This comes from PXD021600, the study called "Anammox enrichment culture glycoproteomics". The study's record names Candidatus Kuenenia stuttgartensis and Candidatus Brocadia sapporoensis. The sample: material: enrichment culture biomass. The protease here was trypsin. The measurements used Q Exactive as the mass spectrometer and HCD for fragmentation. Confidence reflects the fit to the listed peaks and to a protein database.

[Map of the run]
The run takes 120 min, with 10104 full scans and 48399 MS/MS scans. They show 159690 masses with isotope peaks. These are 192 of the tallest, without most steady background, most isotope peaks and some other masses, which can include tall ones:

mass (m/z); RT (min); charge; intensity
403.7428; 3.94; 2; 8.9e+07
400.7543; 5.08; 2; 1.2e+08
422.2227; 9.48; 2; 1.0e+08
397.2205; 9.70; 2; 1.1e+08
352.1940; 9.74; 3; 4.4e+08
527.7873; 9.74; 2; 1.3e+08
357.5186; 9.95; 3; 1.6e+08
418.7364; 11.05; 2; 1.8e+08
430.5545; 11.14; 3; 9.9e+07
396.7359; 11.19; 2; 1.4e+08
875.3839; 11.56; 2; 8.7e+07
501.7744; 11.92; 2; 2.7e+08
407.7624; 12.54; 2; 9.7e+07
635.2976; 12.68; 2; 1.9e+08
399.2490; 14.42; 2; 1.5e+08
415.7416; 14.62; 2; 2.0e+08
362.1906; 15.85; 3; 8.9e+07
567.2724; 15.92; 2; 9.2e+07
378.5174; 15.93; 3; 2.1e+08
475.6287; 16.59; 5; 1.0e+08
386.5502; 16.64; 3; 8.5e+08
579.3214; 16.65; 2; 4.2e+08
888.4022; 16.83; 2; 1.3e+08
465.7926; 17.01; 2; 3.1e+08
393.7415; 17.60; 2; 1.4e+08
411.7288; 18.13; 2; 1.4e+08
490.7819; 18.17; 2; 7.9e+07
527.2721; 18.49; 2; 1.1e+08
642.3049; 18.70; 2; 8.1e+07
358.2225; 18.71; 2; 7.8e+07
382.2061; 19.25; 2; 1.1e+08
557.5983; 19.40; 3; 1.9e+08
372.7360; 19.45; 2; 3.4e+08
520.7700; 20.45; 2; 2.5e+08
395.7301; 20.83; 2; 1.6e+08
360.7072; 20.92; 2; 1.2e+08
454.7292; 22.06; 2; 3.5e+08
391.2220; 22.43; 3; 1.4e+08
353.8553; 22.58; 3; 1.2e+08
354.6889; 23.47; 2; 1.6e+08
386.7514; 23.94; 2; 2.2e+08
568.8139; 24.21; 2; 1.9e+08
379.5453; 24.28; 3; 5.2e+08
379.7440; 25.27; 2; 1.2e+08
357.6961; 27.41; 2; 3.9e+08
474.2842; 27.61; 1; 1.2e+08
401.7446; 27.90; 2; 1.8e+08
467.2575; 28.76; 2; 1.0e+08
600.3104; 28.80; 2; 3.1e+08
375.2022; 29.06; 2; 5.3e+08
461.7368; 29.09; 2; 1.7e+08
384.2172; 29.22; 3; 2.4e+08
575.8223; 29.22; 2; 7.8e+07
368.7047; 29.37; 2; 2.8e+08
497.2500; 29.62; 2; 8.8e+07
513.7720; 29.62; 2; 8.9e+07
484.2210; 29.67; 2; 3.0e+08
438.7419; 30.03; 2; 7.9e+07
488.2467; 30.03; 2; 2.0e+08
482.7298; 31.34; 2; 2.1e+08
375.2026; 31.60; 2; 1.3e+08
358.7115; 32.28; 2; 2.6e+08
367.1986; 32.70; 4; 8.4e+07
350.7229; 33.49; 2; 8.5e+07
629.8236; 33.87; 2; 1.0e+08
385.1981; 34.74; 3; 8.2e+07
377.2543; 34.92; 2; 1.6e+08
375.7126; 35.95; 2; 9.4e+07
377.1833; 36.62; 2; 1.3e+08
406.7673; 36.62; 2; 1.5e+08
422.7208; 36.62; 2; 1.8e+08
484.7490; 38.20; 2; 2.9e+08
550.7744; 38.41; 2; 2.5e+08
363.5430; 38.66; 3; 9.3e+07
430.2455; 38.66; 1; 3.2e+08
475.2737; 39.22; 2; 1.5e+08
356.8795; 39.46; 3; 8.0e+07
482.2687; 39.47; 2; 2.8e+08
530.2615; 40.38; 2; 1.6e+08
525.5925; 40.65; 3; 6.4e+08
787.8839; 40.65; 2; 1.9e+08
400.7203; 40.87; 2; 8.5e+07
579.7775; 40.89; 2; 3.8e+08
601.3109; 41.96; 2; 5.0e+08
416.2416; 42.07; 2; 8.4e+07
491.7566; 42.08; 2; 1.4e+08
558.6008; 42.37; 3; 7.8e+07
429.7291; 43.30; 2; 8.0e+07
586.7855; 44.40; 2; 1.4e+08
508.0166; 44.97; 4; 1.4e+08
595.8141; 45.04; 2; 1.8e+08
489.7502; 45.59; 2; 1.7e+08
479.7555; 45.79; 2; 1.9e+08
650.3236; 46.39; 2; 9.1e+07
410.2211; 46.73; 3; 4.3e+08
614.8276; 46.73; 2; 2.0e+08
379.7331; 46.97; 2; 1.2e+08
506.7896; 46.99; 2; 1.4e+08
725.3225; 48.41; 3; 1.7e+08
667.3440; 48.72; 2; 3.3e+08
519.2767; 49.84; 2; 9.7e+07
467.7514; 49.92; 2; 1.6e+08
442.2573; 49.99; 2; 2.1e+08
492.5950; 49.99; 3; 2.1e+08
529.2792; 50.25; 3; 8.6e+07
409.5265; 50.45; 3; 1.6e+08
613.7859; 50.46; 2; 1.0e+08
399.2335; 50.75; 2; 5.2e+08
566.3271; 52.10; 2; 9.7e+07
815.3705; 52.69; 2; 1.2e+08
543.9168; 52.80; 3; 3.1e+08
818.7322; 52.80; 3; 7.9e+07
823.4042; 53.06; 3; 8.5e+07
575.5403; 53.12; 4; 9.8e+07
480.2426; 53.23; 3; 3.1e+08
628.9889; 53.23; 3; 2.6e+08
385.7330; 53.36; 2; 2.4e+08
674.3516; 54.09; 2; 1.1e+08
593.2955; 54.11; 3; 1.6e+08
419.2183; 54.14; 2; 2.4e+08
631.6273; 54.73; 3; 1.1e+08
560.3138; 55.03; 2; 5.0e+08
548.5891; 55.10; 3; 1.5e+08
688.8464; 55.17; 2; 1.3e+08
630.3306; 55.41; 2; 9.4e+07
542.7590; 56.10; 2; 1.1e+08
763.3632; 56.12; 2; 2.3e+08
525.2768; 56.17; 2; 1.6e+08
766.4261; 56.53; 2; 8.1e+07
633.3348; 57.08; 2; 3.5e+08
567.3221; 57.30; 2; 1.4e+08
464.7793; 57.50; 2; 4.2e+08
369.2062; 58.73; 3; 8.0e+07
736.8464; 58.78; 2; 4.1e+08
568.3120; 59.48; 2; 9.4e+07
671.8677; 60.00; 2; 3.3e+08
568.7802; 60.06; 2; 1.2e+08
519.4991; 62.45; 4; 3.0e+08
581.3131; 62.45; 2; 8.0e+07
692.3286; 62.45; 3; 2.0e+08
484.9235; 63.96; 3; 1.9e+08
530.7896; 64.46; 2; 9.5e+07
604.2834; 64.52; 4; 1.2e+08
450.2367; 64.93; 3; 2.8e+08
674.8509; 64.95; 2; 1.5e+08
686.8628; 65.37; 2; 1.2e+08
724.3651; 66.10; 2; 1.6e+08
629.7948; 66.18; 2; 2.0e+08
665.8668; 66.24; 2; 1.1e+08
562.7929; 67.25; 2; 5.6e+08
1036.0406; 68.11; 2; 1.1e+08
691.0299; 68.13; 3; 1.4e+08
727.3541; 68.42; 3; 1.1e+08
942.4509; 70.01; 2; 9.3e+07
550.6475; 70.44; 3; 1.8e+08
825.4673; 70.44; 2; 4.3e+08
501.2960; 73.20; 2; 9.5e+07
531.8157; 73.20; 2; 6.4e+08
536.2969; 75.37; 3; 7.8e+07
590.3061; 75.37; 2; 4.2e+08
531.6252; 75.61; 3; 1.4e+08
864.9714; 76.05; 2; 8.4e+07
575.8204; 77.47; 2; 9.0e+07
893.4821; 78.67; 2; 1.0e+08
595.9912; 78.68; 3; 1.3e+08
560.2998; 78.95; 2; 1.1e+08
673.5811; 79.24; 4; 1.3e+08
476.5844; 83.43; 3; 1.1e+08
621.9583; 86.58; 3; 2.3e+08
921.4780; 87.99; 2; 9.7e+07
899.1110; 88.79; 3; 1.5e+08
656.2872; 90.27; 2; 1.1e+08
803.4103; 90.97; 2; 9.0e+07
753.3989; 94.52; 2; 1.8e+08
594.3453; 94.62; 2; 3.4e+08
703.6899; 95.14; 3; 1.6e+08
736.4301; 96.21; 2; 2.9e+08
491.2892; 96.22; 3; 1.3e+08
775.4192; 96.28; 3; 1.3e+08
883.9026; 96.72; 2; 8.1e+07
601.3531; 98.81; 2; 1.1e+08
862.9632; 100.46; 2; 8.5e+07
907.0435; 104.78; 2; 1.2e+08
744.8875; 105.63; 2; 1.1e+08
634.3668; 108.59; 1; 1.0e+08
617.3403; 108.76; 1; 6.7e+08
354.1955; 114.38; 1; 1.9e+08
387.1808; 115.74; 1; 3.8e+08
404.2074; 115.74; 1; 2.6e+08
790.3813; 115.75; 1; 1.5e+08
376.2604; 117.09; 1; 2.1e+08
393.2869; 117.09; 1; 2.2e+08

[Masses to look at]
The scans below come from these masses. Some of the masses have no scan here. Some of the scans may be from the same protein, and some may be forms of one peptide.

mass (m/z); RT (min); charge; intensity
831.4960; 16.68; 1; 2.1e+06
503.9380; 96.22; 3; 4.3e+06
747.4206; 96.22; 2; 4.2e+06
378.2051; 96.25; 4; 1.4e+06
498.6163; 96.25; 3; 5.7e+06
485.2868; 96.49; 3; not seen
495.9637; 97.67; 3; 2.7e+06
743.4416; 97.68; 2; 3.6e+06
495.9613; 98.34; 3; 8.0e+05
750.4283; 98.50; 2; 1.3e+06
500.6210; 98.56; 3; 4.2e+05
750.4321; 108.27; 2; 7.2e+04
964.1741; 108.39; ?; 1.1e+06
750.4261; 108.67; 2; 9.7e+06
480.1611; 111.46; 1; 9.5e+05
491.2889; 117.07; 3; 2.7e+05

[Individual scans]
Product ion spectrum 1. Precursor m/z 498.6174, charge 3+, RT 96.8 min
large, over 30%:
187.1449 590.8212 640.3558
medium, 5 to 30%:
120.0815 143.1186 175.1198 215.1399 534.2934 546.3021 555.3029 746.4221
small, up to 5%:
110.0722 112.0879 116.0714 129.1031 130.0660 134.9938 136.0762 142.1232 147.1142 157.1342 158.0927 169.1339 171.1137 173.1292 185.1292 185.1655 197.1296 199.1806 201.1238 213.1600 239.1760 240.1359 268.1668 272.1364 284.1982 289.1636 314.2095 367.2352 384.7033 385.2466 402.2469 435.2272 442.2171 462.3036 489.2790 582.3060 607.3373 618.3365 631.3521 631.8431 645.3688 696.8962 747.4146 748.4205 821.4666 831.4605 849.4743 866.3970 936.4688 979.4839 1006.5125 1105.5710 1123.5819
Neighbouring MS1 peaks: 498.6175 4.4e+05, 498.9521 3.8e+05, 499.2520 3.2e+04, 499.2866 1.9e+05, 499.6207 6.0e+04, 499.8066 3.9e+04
Fragment matches: 175.1198 = y1, 289.1636 = y2, 402.2469 = y3, 489.2790 = y4, 546.3021 = y5, 645.3688 = y6, 746.4221 = y7, 442.2171 = y8^2, 555.3029 = y10^2, 590.8212 = y11^2, 640.3558 = y12^2, 696.8962 = y13^2, 215.1399 = b2, 314.2095 = b3, 385.2466 = b4, 748.4205 = b7, 849.4743 = b8, 158.0927 = y1-NH3, 272.1364 = y2-NH3, 866.3970 = y8-NH3, 979.4839 = y9-NH3, 582.3060 = y11-NH3^2, 631.3521 = y12-H2O^2, 631.8431 = y12-NH3^2, 197.1296 = b2-H2O, 367.2352 = b4-H2O, 831.4605 = b8-H2O, 187.1449 = a2, 143.1186 = int(VA-CO), 157.1342 = int(AI-CO), 171.1137 = int(VA), 173.1292 = int(TV-CO), 185.1292 = int(AI), 185.1655 = int(LV-CO), 201.1238 = int(TV), 213.1600 = int(LV), 284.1982 = int(LVA), 112.0879 = R-NH3 immonium
Best candidate: TLVAILDTVGSINR with a sodium ion in place of a proton (+21.982 Da) (unlocalised) (0.90)

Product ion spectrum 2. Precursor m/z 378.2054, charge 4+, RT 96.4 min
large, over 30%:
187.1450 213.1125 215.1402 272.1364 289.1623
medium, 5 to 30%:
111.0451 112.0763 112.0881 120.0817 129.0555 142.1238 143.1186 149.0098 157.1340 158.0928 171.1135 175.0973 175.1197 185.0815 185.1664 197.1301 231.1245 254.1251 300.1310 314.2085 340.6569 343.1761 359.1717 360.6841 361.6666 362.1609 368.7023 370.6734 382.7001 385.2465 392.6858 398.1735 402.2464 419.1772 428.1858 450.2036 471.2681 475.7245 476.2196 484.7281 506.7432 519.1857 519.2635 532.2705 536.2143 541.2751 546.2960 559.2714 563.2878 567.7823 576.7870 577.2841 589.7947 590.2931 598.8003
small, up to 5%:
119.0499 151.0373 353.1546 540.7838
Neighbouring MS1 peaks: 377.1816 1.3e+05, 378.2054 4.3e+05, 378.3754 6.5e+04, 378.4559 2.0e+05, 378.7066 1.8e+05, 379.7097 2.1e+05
Against scan 1, this peptide measures about 15.96 Da heavier. Shared peaks include that scan's b2, b3, b4, y1, y2, y3 and y5. Shifted by that mass, divided by the ion's charge: that scan's y8^2 to 450.2036, y10^2 to 563.2878, y11^2 to 598.8003.
Fragment matches: 175.1197 = y1, 289.1623 = y2, 402.2464 = y3, 546.2960 = y5, 450.2036 = y8^2, 506.7432 = y9^2, 563.2878 = y10^2, 598.8003 = y11^2, 215.1402 = b2, 314.2085 = b3, 385.2465 = b4, 158.0928 = y1-NH3, 272.1364 = y2-NH3, 471.2681 = y4-H2O, 589.7947 = y11-H2O^2, 590.2931 = y11-NH3^2, 197.1301 = b2-H2O, 187.1450 = a2, 143.1186 = int(VA-CO), 171.1135 = int(VA), 112.0881 = R-NH3 immonium
Best candidate: TLVAILDTVGSINR with a calcium ion in place of two protons (+37.947 Da); the site is not settled (0.90)

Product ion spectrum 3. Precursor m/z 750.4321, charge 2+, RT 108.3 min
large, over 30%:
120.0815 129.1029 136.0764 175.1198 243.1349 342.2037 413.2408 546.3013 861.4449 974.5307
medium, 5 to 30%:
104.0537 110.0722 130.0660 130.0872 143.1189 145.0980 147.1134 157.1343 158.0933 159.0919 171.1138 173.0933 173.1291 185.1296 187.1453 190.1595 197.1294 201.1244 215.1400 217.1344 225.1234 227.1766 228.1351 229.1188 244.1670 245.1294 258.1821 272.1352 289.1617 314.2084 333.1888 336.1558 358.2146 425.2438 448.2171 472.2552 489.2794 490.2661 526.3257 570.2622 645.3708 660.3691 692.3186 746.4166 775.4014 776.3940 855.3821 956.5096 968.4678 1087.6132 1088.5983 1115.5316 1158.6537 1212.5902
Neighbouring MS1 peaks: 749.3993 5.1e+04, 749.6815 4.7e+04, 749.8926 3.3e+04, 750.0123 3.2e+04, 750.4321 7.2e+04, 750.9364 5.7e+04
Compared with scan 1, the neutral mass is about 6.02 Da heavier. The peaks in common include that scan's y1, y2, y4, y5, y6 and y7.
Fragment matches: 175.1198 = y1, 289.1617 = y2, 489.2794 = y4, 546.3013 = y5, 645.3708 = y6, 746.4166 = y7, 861.4449 = y8, 974.5307 = y9, 1087.6132 = y10, 1158.6537 = y11, 243.1349 = b2, 342.2037 = b3, 413.2408 = b4, 526.3257 = b5, 158.0933 = y1-NH3, 272.1352 = y2-NH3, 472.2552 = y4-NH3, 225.1234 = b2-H2O, 215.1400 = a2, 314.2084 = a3, 143.1189 = int(VA-CO), 157.1343 = int(AI-CO), 171.1138 = int(VA), 173.1291 = int(TV-CO), 185.1296 = int(AI), 201.1244 = int(TV), 227.1766 = int(IL), 228.1351 = int(IN), 229.1188 = int(LD)
Best candidate: (+27.99)-TLVAILDTVGSINR (0.85); something unlisted (0.15)

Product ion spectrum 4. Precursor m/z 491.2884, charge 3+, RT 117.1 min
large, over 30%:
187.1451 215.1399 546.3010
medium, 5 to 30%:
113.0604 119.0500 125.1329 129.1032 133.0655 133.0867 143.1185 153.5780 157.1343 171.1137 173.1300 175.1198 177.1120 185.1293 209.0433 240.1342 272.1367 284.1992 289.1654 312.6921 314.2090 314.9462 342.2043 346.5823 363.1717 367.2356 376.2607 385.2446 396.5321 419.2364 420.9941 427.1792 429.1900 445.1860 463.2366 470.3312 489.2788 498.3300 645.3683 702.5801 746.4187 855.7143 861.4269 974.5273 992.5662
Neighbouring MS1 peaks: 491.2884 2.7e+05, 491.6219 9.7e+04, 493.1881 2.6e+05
Compared with scan 1, the neutral mass is about 21.99 Da lighter. Recurring here: that scan's b3, b4, y1, y2, y4, y5, y6 and y7.
Fragment matches: 175.1198 = y1, 289.1654 = y2, 489.2788 = y4, 546.3010 = y5, 645.3683 = y6, 746.4187 = y7, 974.5273 = y9, 215.1399 = b2, 314.2090 = b3, 385.2446 = b4, 498.3300 = b5, 272.1367 = y2-NH3, 367.2356 = b4-H2O, 187.1451 = a2, 470.3312 = a5, 143.1185 = int(VA-CO), 157.1343 = int(AI-CO), 171.1137 = int(VA), 185.1293 = int(AI), 284.1992 = int(LVA), 342.2043 = int(ILD)
Best candidate: TLVAILDTVGSINR (0.99)

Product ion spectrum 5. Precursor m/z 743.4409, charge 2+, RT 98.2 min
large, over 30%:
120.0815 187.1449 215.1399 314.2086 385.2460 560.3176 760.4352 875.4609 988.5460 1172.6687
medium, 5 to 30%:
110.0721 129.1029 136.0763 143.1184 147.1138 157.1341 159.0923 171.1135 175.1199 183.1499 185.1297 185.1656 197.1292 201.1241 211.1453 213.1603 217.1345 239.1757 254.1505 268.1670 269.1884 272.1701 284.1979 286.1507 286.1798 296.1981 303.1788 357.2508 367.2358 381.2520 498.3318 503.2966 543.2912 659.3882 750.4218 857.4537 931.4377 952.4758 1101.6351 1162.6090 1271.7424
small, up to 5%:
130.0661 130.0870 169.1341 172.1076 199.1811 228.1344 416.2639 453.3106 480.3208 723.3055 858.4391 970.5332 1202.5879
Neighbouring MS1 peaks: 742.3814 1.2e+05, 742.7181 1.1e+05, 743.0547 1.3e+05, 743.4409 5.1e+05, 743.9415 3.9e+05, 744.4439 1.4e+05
Compared with scan 4, this peptide measures about 14.02 Da heavier. The peaks in common include scan 4's b2, b3, b4 and b5. Shifted by that mass: scan 4's y4 to 503.2966, y5 to 560.3176, y6 to 659.3882, y7 to 760.4352, y9 to 988.5460.
Fragment matches: 303.1788 = y2, 416.2639 = y3, 503.2966 = y4, 560.3176 = y5, 659.3882 = y6, 760.4352 = y7, 875.4609 = y8, 988.5460 = y9, 1101.6351 = y10, 1172.6687 = y11, 1271.7424 = y12, 215.1399 = b2, 314.2086 = b3, 385.2460 = b4, 498.3318 = b5, 172.1076 = y1-NH3, 286.1507 = y2-NH3, 543.2912 = y5-NH3, 857.4537 = y8-H2O, 858.4391 = y8-NH3, 970.5332 = y9-H2O, 197.1292 = b2-H2O, 296.1981 = b3-H2O, 367.2358 = b4-H2O, 480.3208 = b5-H2O, 187.1449 = a2, 357.2508 = a4, 143.1184 = int(VA-CO), 157.1341 = int(AI-CO), 171.1135 = int(VA), 185.1297 = int(AI), 185.1656 = int(LV-CO), 201.1241 = int(TV), 213.1603 = int(LV), 228.1344 = int(IN), 284.1979 = int(LVA)
Best candidate: TLVAILDTVGSINR(+14.02) (0.75); something unlisted (0.25)

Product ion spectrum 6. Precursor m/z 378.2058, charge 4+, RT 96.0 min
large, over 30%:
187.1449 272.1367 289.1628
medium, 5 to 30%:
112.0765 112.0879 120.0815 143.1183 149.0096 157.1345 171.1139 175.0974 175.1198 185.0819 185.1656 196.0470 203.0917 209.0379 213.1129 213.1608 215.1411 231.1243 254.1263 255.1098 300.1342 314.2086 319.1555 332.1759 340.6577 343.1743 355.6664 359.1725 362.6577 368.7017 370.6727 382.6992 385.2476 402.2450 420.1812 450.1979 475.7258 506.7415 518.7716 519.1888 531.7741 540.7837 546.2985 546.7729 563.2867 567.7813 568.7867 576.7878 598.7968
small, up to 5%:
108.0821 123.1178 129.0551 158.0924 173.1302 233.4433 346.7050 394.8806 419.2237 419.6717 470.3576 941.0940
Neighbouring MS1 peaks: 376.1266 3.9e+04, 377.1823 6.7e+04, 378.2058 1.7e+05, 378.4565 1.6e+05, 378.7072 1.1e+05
The same precursor as scan 2 and at about the same time. The peaks in common include that scan's y1, y2, y3, y5, y8^2, y9^2, y10^2 and y11^2.
Fragment matches: 175.1198 = y1, 289.1628 = y2, 402.2450 = y3, 546.2985 = y5, 450.1979 = y8^2, 506.7415 = y9^2, 563.2867 = y10^2, 598.7968 = y11^2, 215.1411 = b2, 314.2086 = b3, 385.2476 = b4, 158.0924 = y1-NH3, 272.1367 = y2-NH3, 187.1449 = a2, 143.1183 = int(VA-CO), 171.1139 = int(VA), 185.1656 = int(LV-CO), 213.1608 = int(LV), 112.0879 = R-NH3 immonium
Best candidate: TLVAILDTVGSINR with a calcium ion in place of two protons (+37.947 Da) (unlocalised) (0.90)

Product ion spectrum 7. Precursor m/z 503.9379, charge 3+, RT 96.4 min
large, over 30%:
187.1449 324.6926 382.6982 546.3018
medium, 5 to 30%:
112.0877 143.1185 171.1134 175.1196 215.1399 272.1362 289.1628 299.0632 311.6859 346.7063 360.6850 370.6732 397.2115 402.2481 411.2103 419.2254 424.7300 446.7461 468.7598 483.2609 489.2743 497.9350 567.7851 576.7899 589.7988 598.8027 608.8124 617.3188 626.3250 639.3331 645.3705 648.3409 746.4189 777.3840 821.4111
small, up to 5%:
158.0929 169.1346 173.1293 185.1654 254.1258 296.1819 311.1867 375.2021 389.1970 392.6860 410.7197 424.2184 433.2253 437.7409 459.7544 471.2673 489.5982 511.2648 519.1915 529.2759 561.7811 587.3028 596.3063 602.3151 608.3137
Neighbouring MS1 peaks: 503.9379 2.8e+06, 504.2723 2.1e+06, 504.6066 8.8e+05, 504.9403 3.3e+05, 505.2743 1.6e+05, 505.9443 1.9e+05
The same neutral mass as scan 2, at another charge and at about the same time. Recurring here: scan 2's b2, y1, y2, y3, y5 and y11^2.
Fragment matches: 175.1196 = y1, 289.1628 = y2, 402.2481 = y3, 546.3018 = y5, 645.3705 = y6, 746.4189 = y7, 598.8027 = y11^2, 648.3409 = y12^2, 215.1399 = b2, 158.0929 = y1-NH3, 272.1362 = y2-NH3, 471.2673 = y4-H2O, 529.2759 = y5-NH3, 589.7988 = y11-H2O^2, 639.3331 = y12-H2O^2, 187.1449 = a2, 497.9350 = precursor-H2O^3, 143.1185 = int(VA-CO), 171.1134 = int(VA), 112.0877 = R-NH3 immonium
Best candidate: TLVAILDTVGSINR with a calcium ion in place of two protons (+37.947 Da); the site is not settled (0.90)

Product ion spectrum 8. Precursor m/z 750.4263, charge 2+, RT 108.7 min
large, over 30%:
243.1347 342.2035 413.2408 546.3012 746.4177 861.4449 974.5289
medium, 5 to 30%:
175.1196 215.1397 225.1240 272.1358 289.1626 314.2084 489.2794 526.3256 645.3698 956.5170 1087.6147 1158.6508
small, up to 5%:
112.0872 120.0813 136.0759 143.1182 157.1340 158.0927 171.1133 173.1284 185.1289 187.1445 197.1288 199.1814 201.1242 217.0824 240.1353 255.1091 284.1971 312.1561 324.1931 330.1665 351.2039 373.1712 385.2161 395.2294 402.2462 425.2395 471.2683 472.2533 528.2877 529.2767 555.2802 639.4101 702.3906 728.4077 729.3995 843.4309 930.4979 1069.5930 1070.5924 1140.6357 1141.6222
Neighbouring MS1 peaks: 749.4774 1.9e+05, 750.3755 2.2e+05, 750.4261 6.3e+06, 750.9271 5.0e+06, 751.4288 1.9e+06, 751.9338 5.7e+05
Same precursor as scan 3 and at about the same time. Shared peaks include that scan's y4, y5, y6, y7, y8, y9, y10 and y11.
Fragment matches: 175.1196 = y1, 289.1626 = y2, 402.2462 = y3, 489.2794 = y4, 546.3012 = y5, 645.3698 = y6, 746.4177 = y7, 861.4449 = y8, 974.5289 = y9, 1087.6147 = y10, 1158.6508 = y11, 243.1347 = b2, 342.2035 = b3, 413.2408 = b4, 526.3256 = b5, 639.4101 = b6, 158.0927 = y1-NH3, 272.1358 = y2-NH3, 385.2161 = y3-NH3, 471.2683 = y4-H2O, 472.2533 = y4-NH3, 528.2877 = y5-H2O, 529.2767 = y5-NH3, 728.4077 = y7-H2O, 843.4309 = y8-H2O, 956.5170 = y9-H2O, 1070.5924 = y10-NH3, 1140.6357 = y11-H2O, 1141.6222 = y11-NH3, 225.1240 = b2-H2O, 324.1931 = b3-H2O, 395.2294 = b4-H2O, 215.1397 = a2, 314.2084 = a3, 143.1182 = int(VA-CO), 157.1340 = int(AI-CO), 171.1133 = int(VA), 173.1284 = int(TV-CO), 185.1289 = int(AI), 201.1242 = int(TV), 217.0824 = int(DT), 284.1971 = int(LVA), 312.1561 = int(LDT-H2O), 330.1665 = int(LDT), 373.1712 = int(DTVG), 112.0872 = R-NH3 immonium
Best candidate: (+27.99)-TLVAILDTVGSINR (0.90)

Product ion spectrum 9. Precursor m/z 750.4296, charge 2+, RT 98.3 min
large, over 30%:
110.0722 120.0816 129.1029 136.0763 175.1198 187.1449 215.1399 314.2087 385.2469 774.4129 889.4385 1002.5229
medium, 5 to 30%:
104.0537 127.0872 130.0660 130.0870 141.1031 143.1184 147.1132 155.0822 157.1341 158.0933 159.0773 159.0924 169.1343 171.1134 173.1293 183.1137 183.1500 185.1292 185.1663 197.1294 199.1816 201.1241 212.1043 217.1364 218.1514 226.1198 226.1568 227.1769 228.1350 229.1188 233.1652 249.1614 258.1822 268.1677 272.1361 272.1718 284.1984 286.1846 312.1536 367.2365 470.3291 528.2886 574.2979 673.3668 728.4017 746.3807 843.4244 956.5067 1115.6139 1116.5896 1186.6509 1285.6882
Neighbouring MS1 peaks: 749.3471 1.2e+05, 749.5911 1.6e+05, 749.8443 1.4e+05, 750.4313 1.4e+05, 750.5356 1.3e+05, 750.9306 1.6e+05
Against scan 4, the neutral mass is about 28.00 Da heavier. Shared peaks include scan 4's b2, b3, b4 and y1. Shifted by that mass: scan 4's y5 to 574.2979, y6 to 673.3668, y7 to 774.4129, y9 to 1002.5229.
Fragment matches: 175.1198 = y1, 574.2979 = y5, 673.3668 = y6, 774.4129 = y7, 889.4385 = y8, 1002.5229 = y9, 1115.6139 = y10, 1186.6509 = y11, 215.1399 = b2, 314.2087 = b3, 385.2469 = b4, 158.0933 = y1-NH3, 272.1361 = y2-NH3, 197.1294 = b2-H2O, 367.2365 = b4-H2O, 187.1449 = a2, 143.1184 = int(VA-CO), 157.1341 = int(AI-CO), 171.1134 = int(VA), 173.1293 = int(TV-CO), 183.1137 = int(TV-H2O), 185.1292 = int(AI), 199.1816 = int(IL-CO), 201.1241 = int(TV), 227.1769 = int(IL), 228.1350 = int(IN), 229.1188 = int(LD), 284.1984 = int(LVA)
Best candidate: TLVAILDTVGS(+27.99)INR (0.85); something unlisted (0.15)

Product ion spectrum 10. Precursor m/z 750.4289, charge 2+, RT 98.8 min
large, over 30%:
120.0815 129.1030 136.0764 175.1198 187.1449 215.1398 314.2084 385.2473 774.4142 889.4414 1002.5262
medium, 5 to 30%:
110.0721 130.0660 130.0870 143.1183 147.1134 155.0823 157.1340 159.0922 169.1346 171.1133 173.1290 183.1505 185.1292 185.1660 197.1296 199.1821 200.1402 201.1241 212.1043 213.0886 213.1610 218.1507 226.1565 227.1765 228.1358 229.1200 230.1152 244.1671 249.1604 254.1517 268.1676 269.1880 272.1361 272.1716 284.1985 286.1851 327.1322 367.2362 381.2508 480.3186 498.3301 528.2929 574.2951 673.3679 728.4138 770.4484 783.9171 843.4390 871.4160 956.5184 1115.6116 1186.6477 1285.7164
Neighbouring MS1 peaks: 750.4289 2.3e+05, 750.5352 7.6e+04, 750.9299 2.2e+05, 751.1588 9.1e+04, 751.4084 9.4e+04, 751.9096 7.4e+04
Same precursor as scan 9 and at about the same time. Shared peaks include that scan's y1, y5, y6, y7, y8, y9, y10 and y11.
Fragment matches: 175.1198 = y1, 574.2951 = y5, 673.3679 = y6, 774.4142 = y7, 889.4414 = y8, 1002.5262 = y9, 1115.6116 = y10, 1186.6477 = y11, 1285.7164 = y12, 215.1398 = b2, 314.2084 = b3, 385.2473 = b4, 498.3301 = b5, 272.1361 = y2-NH3, 197.1296 = b2-H2O, 367.2362 = b4-H2O, 480.3186 = b5-H2O, 187.1449 = a2, 143.1183 = int(VA-CO), 157.1340 = int(AI-CO), 171.1133 = int(VA), 173.1290 = int(TV-CO), 185.1292 = int(AI), 185.1660 = int(LV-CO), 199.1821 = int(IL-CO), 200.1402 = int(IN-CO), 201.1241 = int(TV), 213.1610 = int(LV), 227.1765 = int(IL), 228.1358 = int(IN), 229.1200 = int(LD), 284.1985 = int(LVA)
Best candidate: TLVAILDTVGS(+27.99)INR (0.85); something unlisted (0.15)

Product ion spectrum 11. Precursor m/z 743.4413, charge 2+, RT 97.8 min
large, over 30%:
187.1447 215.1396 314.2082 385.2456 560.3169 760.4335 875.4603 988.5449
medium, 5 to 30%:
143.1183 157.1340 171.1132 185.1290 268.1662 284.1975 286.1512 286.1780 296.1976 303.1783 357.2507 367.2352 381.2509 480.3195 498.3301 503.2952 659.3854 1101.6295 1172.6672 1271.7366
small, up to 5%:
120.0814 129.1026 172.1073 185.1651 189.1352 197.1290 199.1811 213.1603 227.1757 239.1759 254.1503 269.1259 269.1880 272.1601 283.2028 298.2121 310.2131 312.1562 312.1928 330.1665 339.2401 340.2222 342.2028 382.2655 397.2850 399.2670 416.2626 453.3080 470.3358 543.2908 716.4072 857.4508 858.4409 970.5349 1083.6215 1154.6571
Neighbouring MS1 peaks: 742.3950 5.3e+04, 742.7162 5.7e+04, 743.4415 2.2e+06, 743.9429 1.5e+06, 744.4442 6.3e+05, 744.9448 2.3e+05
Relative to scan 4, the neutral mass is about 14.02 Da heavier. Recurring here: scan 4's b2, b3, b4 and b5. Shifted by that mass: that scan's y4 to 503.2952, y5 to 560.3169, y6 to 659.3854, y7 to 760.4335, y9 to 988.5449.
Fragment matches: 189.1352 = y1, 303.1783 = y2, 416.2626 = y3, 503.2952 = y4, 560.3169 = y5, 659.3854 = y6, 760.4335 = y7, 875.4603 = y8, 988.5449 = y9, 1101.6295 = y10, 1172.6672 = y11, 1271.7366 = y12, 215.1396 = b2, 314.2082 = b3, 385.2456 = b4, 498.3301 = b5, 172.1073 = y1-NH3, 286.1512 = y2-NH3, 543.2908 = y5-NH3, 857.4508 = y8-H2O, 858.4409 = y8-NH3, 970.5349 = y9-H2O, 1083.6215 = y10-H2O, 1154.6571 = y11-H2O, 197.1290 = b2-H2O, 296.1976 = b3-H2O, 367.2352 = b4-H2O, 480.3195 = b5-H2O, 187.1447 = a2, 357.2507 = a4, 470.3358 = a5, 143.1183 = int(VA-CO), 157.1340 = int(AI-CO), 171.1132 = int(VA), 185.1290 = int(AI), 185.1651 = int(LV-CO), 199.1811 = int(IL-CO), 213.1603 = int(LV), 227.1757 = int(IL), 284.1975 = int(LVA), 298.2121 = int(AIL), 312.1562 = int(LDT-H2O), 330.1665 = int(LDT), 342.2028 = int(ILD), 397.2850 = int(LVAI)
Best candidate: TLVAILDTVGSINR(+14.02) (0.90)

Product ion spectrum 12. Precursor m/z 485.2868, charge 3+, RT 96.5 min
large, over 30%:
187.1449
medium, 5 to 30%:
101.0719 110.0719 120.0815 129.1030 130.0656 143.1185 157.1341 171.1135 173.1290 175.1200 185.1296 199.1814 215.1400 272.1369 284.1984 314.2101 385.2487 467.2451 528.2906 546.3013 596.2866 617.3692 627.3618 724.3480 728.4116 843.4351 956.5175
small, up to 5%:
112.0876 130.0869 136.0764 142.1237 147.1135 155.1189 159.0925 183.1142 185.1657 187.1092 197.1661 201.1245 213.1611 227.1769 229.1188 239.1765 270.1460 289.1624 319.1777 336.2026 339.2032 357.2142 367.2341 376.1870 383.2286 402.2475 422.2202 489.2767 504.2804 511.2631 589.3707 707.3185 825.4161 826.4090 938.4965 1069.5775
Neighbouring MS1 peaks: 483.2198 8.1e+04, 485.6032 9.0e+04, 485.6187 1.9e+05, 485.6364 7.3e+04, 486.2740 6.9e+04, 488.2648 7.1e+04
Relative to scan 4, this peptide measures about 18.00 Da lighter. Shared peaks include that scan's b2, b3, b4, y1 and y2. Shifted by that mass: that scan's y5 to 528.2906, y6 to 627.3618, y7 to 728.4116, y9 to 956.5175.
Fragment matches: 175.1200 = y1, 289.1624 = y2, 402.2475 = y3, 528.2906 = y5, 627.3618 = y6, 728.4116 = y7, 843.4351 = y8, 422.2202 = y8^2, 956.5175 = y9, 215.1400 = b2, 314.2101 = b3, 385.2487 = b4, 272.1369 = y2-NH3, 511.2631 = y5-NH3, 825.4161 = y8-H2O, 826.4090 = y8-NH3, 938.4965 = y9-H2O, 367.2341 = b4-H2O, 187.1449 = a2, 143.1185 = int(VA-CO), 155.1189 = int(S(-18.01)I-CO), 157.1341 = int(AI-CO), 171.1135 = int(VA), 173.1290 = int(TV-CO), 183.1142 = int(S(-18.01)I), 185.1296 = int(AI), 185.1657 = int(LV-CO), 199.1814 = int(IL-CO), 201.1245 = int(TV), 213.1611 = int(LV), 227.1769 = int(IL), 229.1188 = int(LD), 284.1984 = int(LVA), 339.2032 = int(VGS(-18.01)I), 112.0876 = R-NH3 immonium
Best candidate: TLVAILDTVGS(-18.01)INR (0.65); TLVAILDT(-18.01)VGSINR (0.05); TLVAILD(-18.01)TVGSINR (0.05); something unlisted (0.25)
The fragments leave the site open.

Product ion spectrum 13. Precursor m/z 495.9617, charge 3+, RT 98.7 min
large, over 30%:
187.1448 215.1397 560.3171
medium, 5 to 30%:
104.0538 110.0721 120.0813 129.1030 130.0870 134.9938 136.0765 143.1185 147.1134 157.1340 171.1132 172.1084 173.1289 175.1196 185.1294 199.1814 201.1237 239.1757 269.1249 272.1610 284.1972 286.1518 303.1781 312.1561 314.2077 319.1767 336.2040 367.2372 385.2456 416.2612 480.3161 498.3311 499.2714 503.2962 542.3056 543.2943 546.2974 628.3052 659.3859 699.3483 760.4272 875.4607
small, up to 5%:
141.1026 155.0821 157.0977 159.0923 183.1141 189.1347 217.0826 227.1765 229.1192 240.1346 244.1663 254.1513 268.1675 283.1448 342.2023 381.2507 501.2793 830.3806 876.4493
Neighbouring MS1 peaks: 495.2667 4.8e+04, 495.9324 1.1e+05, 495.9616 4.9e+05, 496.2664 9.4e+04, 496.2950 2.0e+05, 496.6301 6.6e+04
The same neutral mass as scan 11, at another charge. Recurring here: scan 11's y1, y2, y3, y4, y5, y6, y7 and y8.
Fragment matches: 189.1347 = y1, 303.1781 = y2, 416.2612 = y3, 503.2962 = y4, 560.3171 = y5, 659.3859 = y6, 760.4272 = y7, 875.4607 = y8, 215.1397 = b2, 314.2077 = b3, 385.2456 = b4, 498.3311 = b5, 172.1084 = y1-NH3, 286.1518 = y2-NH3, 542.3056 = y5-H2O, 543.2943 = y5-NH3, 367.2372 = b4-H2O, 480.3161 = b5-H2O, 187.1448 = a2, 129.1030 = int(VG-CO), 143.1185 = int(VA-CO), 157.0977 = int(VG), 157.1340 = int(AI-CO), 171.1132 = int(VA), 173.1289 = int(TV-CO), 183.1141 = int(TV-H2O), 185.1294 = int(AI), 199.1814 = int(IL-CO), 201.1237 = int(TV), 217.0826 = int(DT), 227.1765 = int(IL), 229.1192 = int(LD), 284.1972 = int(LVA), 342.2023 = int(ILD)
Best candidate: TLVAILDTVGSINR(+14.02) (0.90)

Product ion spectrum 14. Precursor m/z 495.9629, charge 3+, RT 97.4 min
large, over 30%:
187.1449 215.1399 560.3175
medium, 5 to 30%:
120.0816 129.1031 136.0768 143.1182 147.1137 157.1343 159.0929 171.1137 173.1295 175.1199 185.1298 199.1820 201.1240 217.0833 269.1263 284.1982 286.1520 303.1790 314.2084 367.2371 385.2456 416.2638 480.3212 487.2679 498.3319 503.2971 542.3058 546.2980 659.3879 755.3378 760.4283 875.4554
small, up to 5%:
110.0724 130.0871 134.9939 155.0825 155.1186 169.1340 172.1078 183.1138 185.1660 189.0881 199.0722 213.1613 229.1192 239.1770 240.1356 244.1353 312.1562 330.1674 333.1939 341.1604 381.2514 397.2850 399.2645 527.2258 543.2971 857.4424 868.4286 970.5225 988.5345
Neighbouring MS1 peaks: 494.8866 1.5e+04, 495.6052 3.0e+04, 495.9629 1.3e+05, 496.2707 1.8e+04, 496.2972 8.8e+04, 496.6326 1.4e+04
The same neutral mass as scan 11, in a different charge state and at about the same time. Shared peaks include that scan's y2, y3, y4, y5, y6, y7, y8 and y9.
Fragment matches: 303.1790 = y2, 416.2638 = y3, 503.2971 = y4, 560.3175 = y5, 659.3879 = y6, 760.4283 = y7, 875.4554 = y8, 988.5345 = y9, 215.1399 = b2, 314.2084 = b3, 385.2456 = b4, 498.3319 = b5, 172.1078 = y1-NH3, 286.1520 = y2-NH3, 542.3058 = y5-H2O, 543.2971 = y5-NH3, 857.4424 = y8-H2O, 367.2371 = b4-H2O, 480.3212 = b5-H2O, 187.1449 = a2, 143.1182 = int(VA-CO), 157.1343 = int(AI-CO), 171.1137 = int(VA), 173.1295 = int(TV-CO), 183.1138 = int(TV-H2O), 185.1298 = int(AI), 185.1660 = int(LV-CO), 189.0881 = int(DT-CO), 199.0722 = int(DT-H2O), 201.1240 = int(TV), 213.1613 = int(LV), 217.0833 = int(DT), 229.1192 = int(LD), 284.1982 = int(LVA), 312.1562 = int(LDT-H2O), 330.1674 = int(LDT), 397.2850 = int(LVAI)
Best candidate: TLVAILDTVGSINR(+14.02) (0.80); something unlisted (0.20)

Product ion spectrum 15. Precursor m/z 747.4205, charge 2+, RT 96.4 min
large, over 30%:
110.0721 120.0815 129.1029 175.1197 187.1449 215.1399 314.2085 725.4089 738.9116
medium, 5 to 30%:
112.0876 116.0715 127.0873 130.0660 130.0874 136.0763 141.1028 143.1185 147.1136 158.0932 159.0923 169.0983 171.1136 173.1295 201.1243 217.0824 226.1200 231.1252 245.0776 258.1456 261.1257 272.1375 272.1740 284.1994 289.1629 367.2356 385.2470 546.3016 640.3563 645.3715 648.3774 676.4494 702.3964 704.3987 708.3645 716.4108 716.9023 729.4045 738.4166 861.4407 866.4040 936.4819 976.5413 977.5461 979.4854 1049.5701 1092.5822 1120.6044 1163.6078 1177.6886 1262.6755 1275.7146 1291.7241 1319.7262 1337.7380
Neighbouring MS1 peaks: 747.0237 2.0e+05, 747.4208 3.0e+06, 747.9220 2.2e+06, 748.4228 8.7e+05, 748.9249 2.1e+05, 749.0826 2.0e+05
The same neutral mass as scan 1, at another charge and at about the same time. Shared peaks include that scan's b2, b3, b4, y1, y2, y5, y6 and y12^2.
Fragment matches: 175.1197 = y1, 289.1629 = y2, 546.3016 = y5, 645.3715 = y6, 640.3563 = y12^2, 215.1399 = b2, 314.2085 = b3, 385.2470 = b4, 1319.7262 = b13, 158.0932 = y1-NH3, 272.1375 = y2-NH3, 866.4040 = y8-NH3, 979.4854 = y9-NH3, 1163.6078 = y11-NH3, 1262.6755 = y12-NH3, 367.2356 = b4-H2O, 187.1449 = a2, 1291.7241 = a13, 738.4166 = precursor-H2O^2, 738.9116 = precursor-NH3^2, 143.1185 = int(VA-CO), 171.1136 = int(VA), 173.1295 = int(TV-CO), 201.1243 = int(TV), 258.1456 = int(TVG), 284.1994 = int(LVA), 112.0876 = R-NH3 immonium
Best candidate: TLVAILDTVGSINR and a sodium ion in place of a proton (+21.982 Da), position not fixed by the fragments (0.90)

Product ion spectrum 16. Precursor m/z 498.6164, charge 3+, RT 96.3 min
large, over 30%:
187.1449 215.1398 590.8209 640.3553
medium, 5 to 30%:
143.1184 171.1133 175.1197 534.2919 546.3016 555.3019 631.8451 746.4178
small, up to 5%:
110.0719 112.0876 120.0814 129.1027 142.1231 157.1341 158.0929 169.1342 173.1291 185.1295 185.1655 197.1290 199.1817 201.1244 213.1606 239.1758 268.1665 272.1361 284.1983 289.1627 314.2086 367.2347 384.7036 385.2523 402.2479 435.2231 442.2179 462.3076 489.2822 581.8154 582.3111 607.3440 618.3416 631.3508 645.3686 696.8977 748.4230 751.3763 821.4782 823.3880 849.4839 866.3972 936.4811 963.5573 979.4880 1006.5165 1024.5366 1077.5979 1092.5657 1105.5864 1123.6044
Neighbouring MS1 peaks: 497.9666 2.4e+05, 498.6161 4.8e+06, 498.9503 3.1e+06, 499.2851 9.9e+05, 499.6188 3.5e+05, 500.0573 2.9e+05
The same neutral mass as scan 15, in a different charge state and at about the same time. The peaks in common include scan 15's b2, b3, y1, y2, y5, y6 and y12^2.
Fragment matches: 175.1197 = y1, 289.1627 = y2, 402.2479 = y3, 489.2822 = y4, 546.3016 = y5, 645.3686 = y6, 746.4178 = y7, 442.2179 = y8^2, 555.3019 = y10^2, 590.8209 = y11^2, 640.3553 = y12^2, 696.8977 = y13^2, 215.1398 = b2, 314.2086 = b3, 748.4230 = b7, 158.0929 = y1-NH3, 272.1361 = y2-NH3, 866.3972 = y8-NH3, 979.4880 = y9-NH3, 1092.5657 = y10-NH3, 581.8154 = y11-H2O^2, 582.3111 = y11-NH3^2, 631.3508 = y12-H2O^2, 631.8451 = y12-NH3^2, 197.1290 = b2-H2O, 367.2347 = b4-H2O, 187.1449 = a2, 143.1184 = int(VA-CO), 157.1341 = int(AI-CO), 171.1133 = int(VA), 173.1291 = int(TV-CO), 185.1295 = int(AI), 185.1655 = int(LV-CO), 201.1244 = int(TV), 213.1606 = int(LV), 284.1983 = int(LVA), 435.2231 = int(AILD(+21.98)), 112.0876 = R-NH3 immonium
Best candidate: TLVAILDTVGSINR with a sodium ion in place of a proton (+21.982 Da); the site is not settled (0.90)

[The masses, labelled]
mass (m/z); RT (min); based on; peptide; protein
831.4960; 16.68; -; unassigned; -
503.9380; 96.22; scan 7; TLVAILDTVGSINR, carrying a calcium ion in place of two protons (+37.947 Da) at an undetermined site; kuste2859
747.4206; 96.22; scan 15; TLVAILDTVGSINR with a sodium ion in place of a proton (+21.982 Da); the site is not settled; kuste2859
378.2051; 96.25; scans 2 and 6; TLVAILDTVGSINR with a calcium ion in place of two protons (+37.947 Da) (unlocalised); kuste2859
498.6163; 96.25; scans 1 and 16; TLVAILDTVGSINR plus a sodium ion in place of a proton (+21.982 Da), site not determined; kuste2859
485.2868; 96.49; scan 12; TLVAILDTVGS(-18.01)INR (uncertain); kuste2859, if the peptide is right
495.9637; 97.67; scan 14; TLVAILDTVGSINR(+14.02) (uncertain); kuste2859, if the peptide is right
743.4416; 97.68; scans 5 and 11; TLVAILDTVGSINR(+14.02); kuste2859
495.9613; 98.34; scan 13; TLVAILDTVGSINR(+14.02); kuste2859
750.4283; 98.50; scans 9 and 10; TLVAILDTVGS(+27.99)INR; kuste2859
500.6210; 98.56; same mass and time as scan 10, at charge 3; TLVAILDTVGS(+27.99)INR; kuste2859
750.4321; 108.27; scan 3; (+27.99)-TLVAILDTVGSINR; kuste2859
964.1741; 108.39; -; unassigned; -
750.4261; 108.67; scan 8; (+27.99)-TLVAILDTVGSINR; kuste2859
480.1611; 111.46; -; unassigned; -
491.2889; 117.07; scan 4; TLVAILDTVGSINR; kuste2859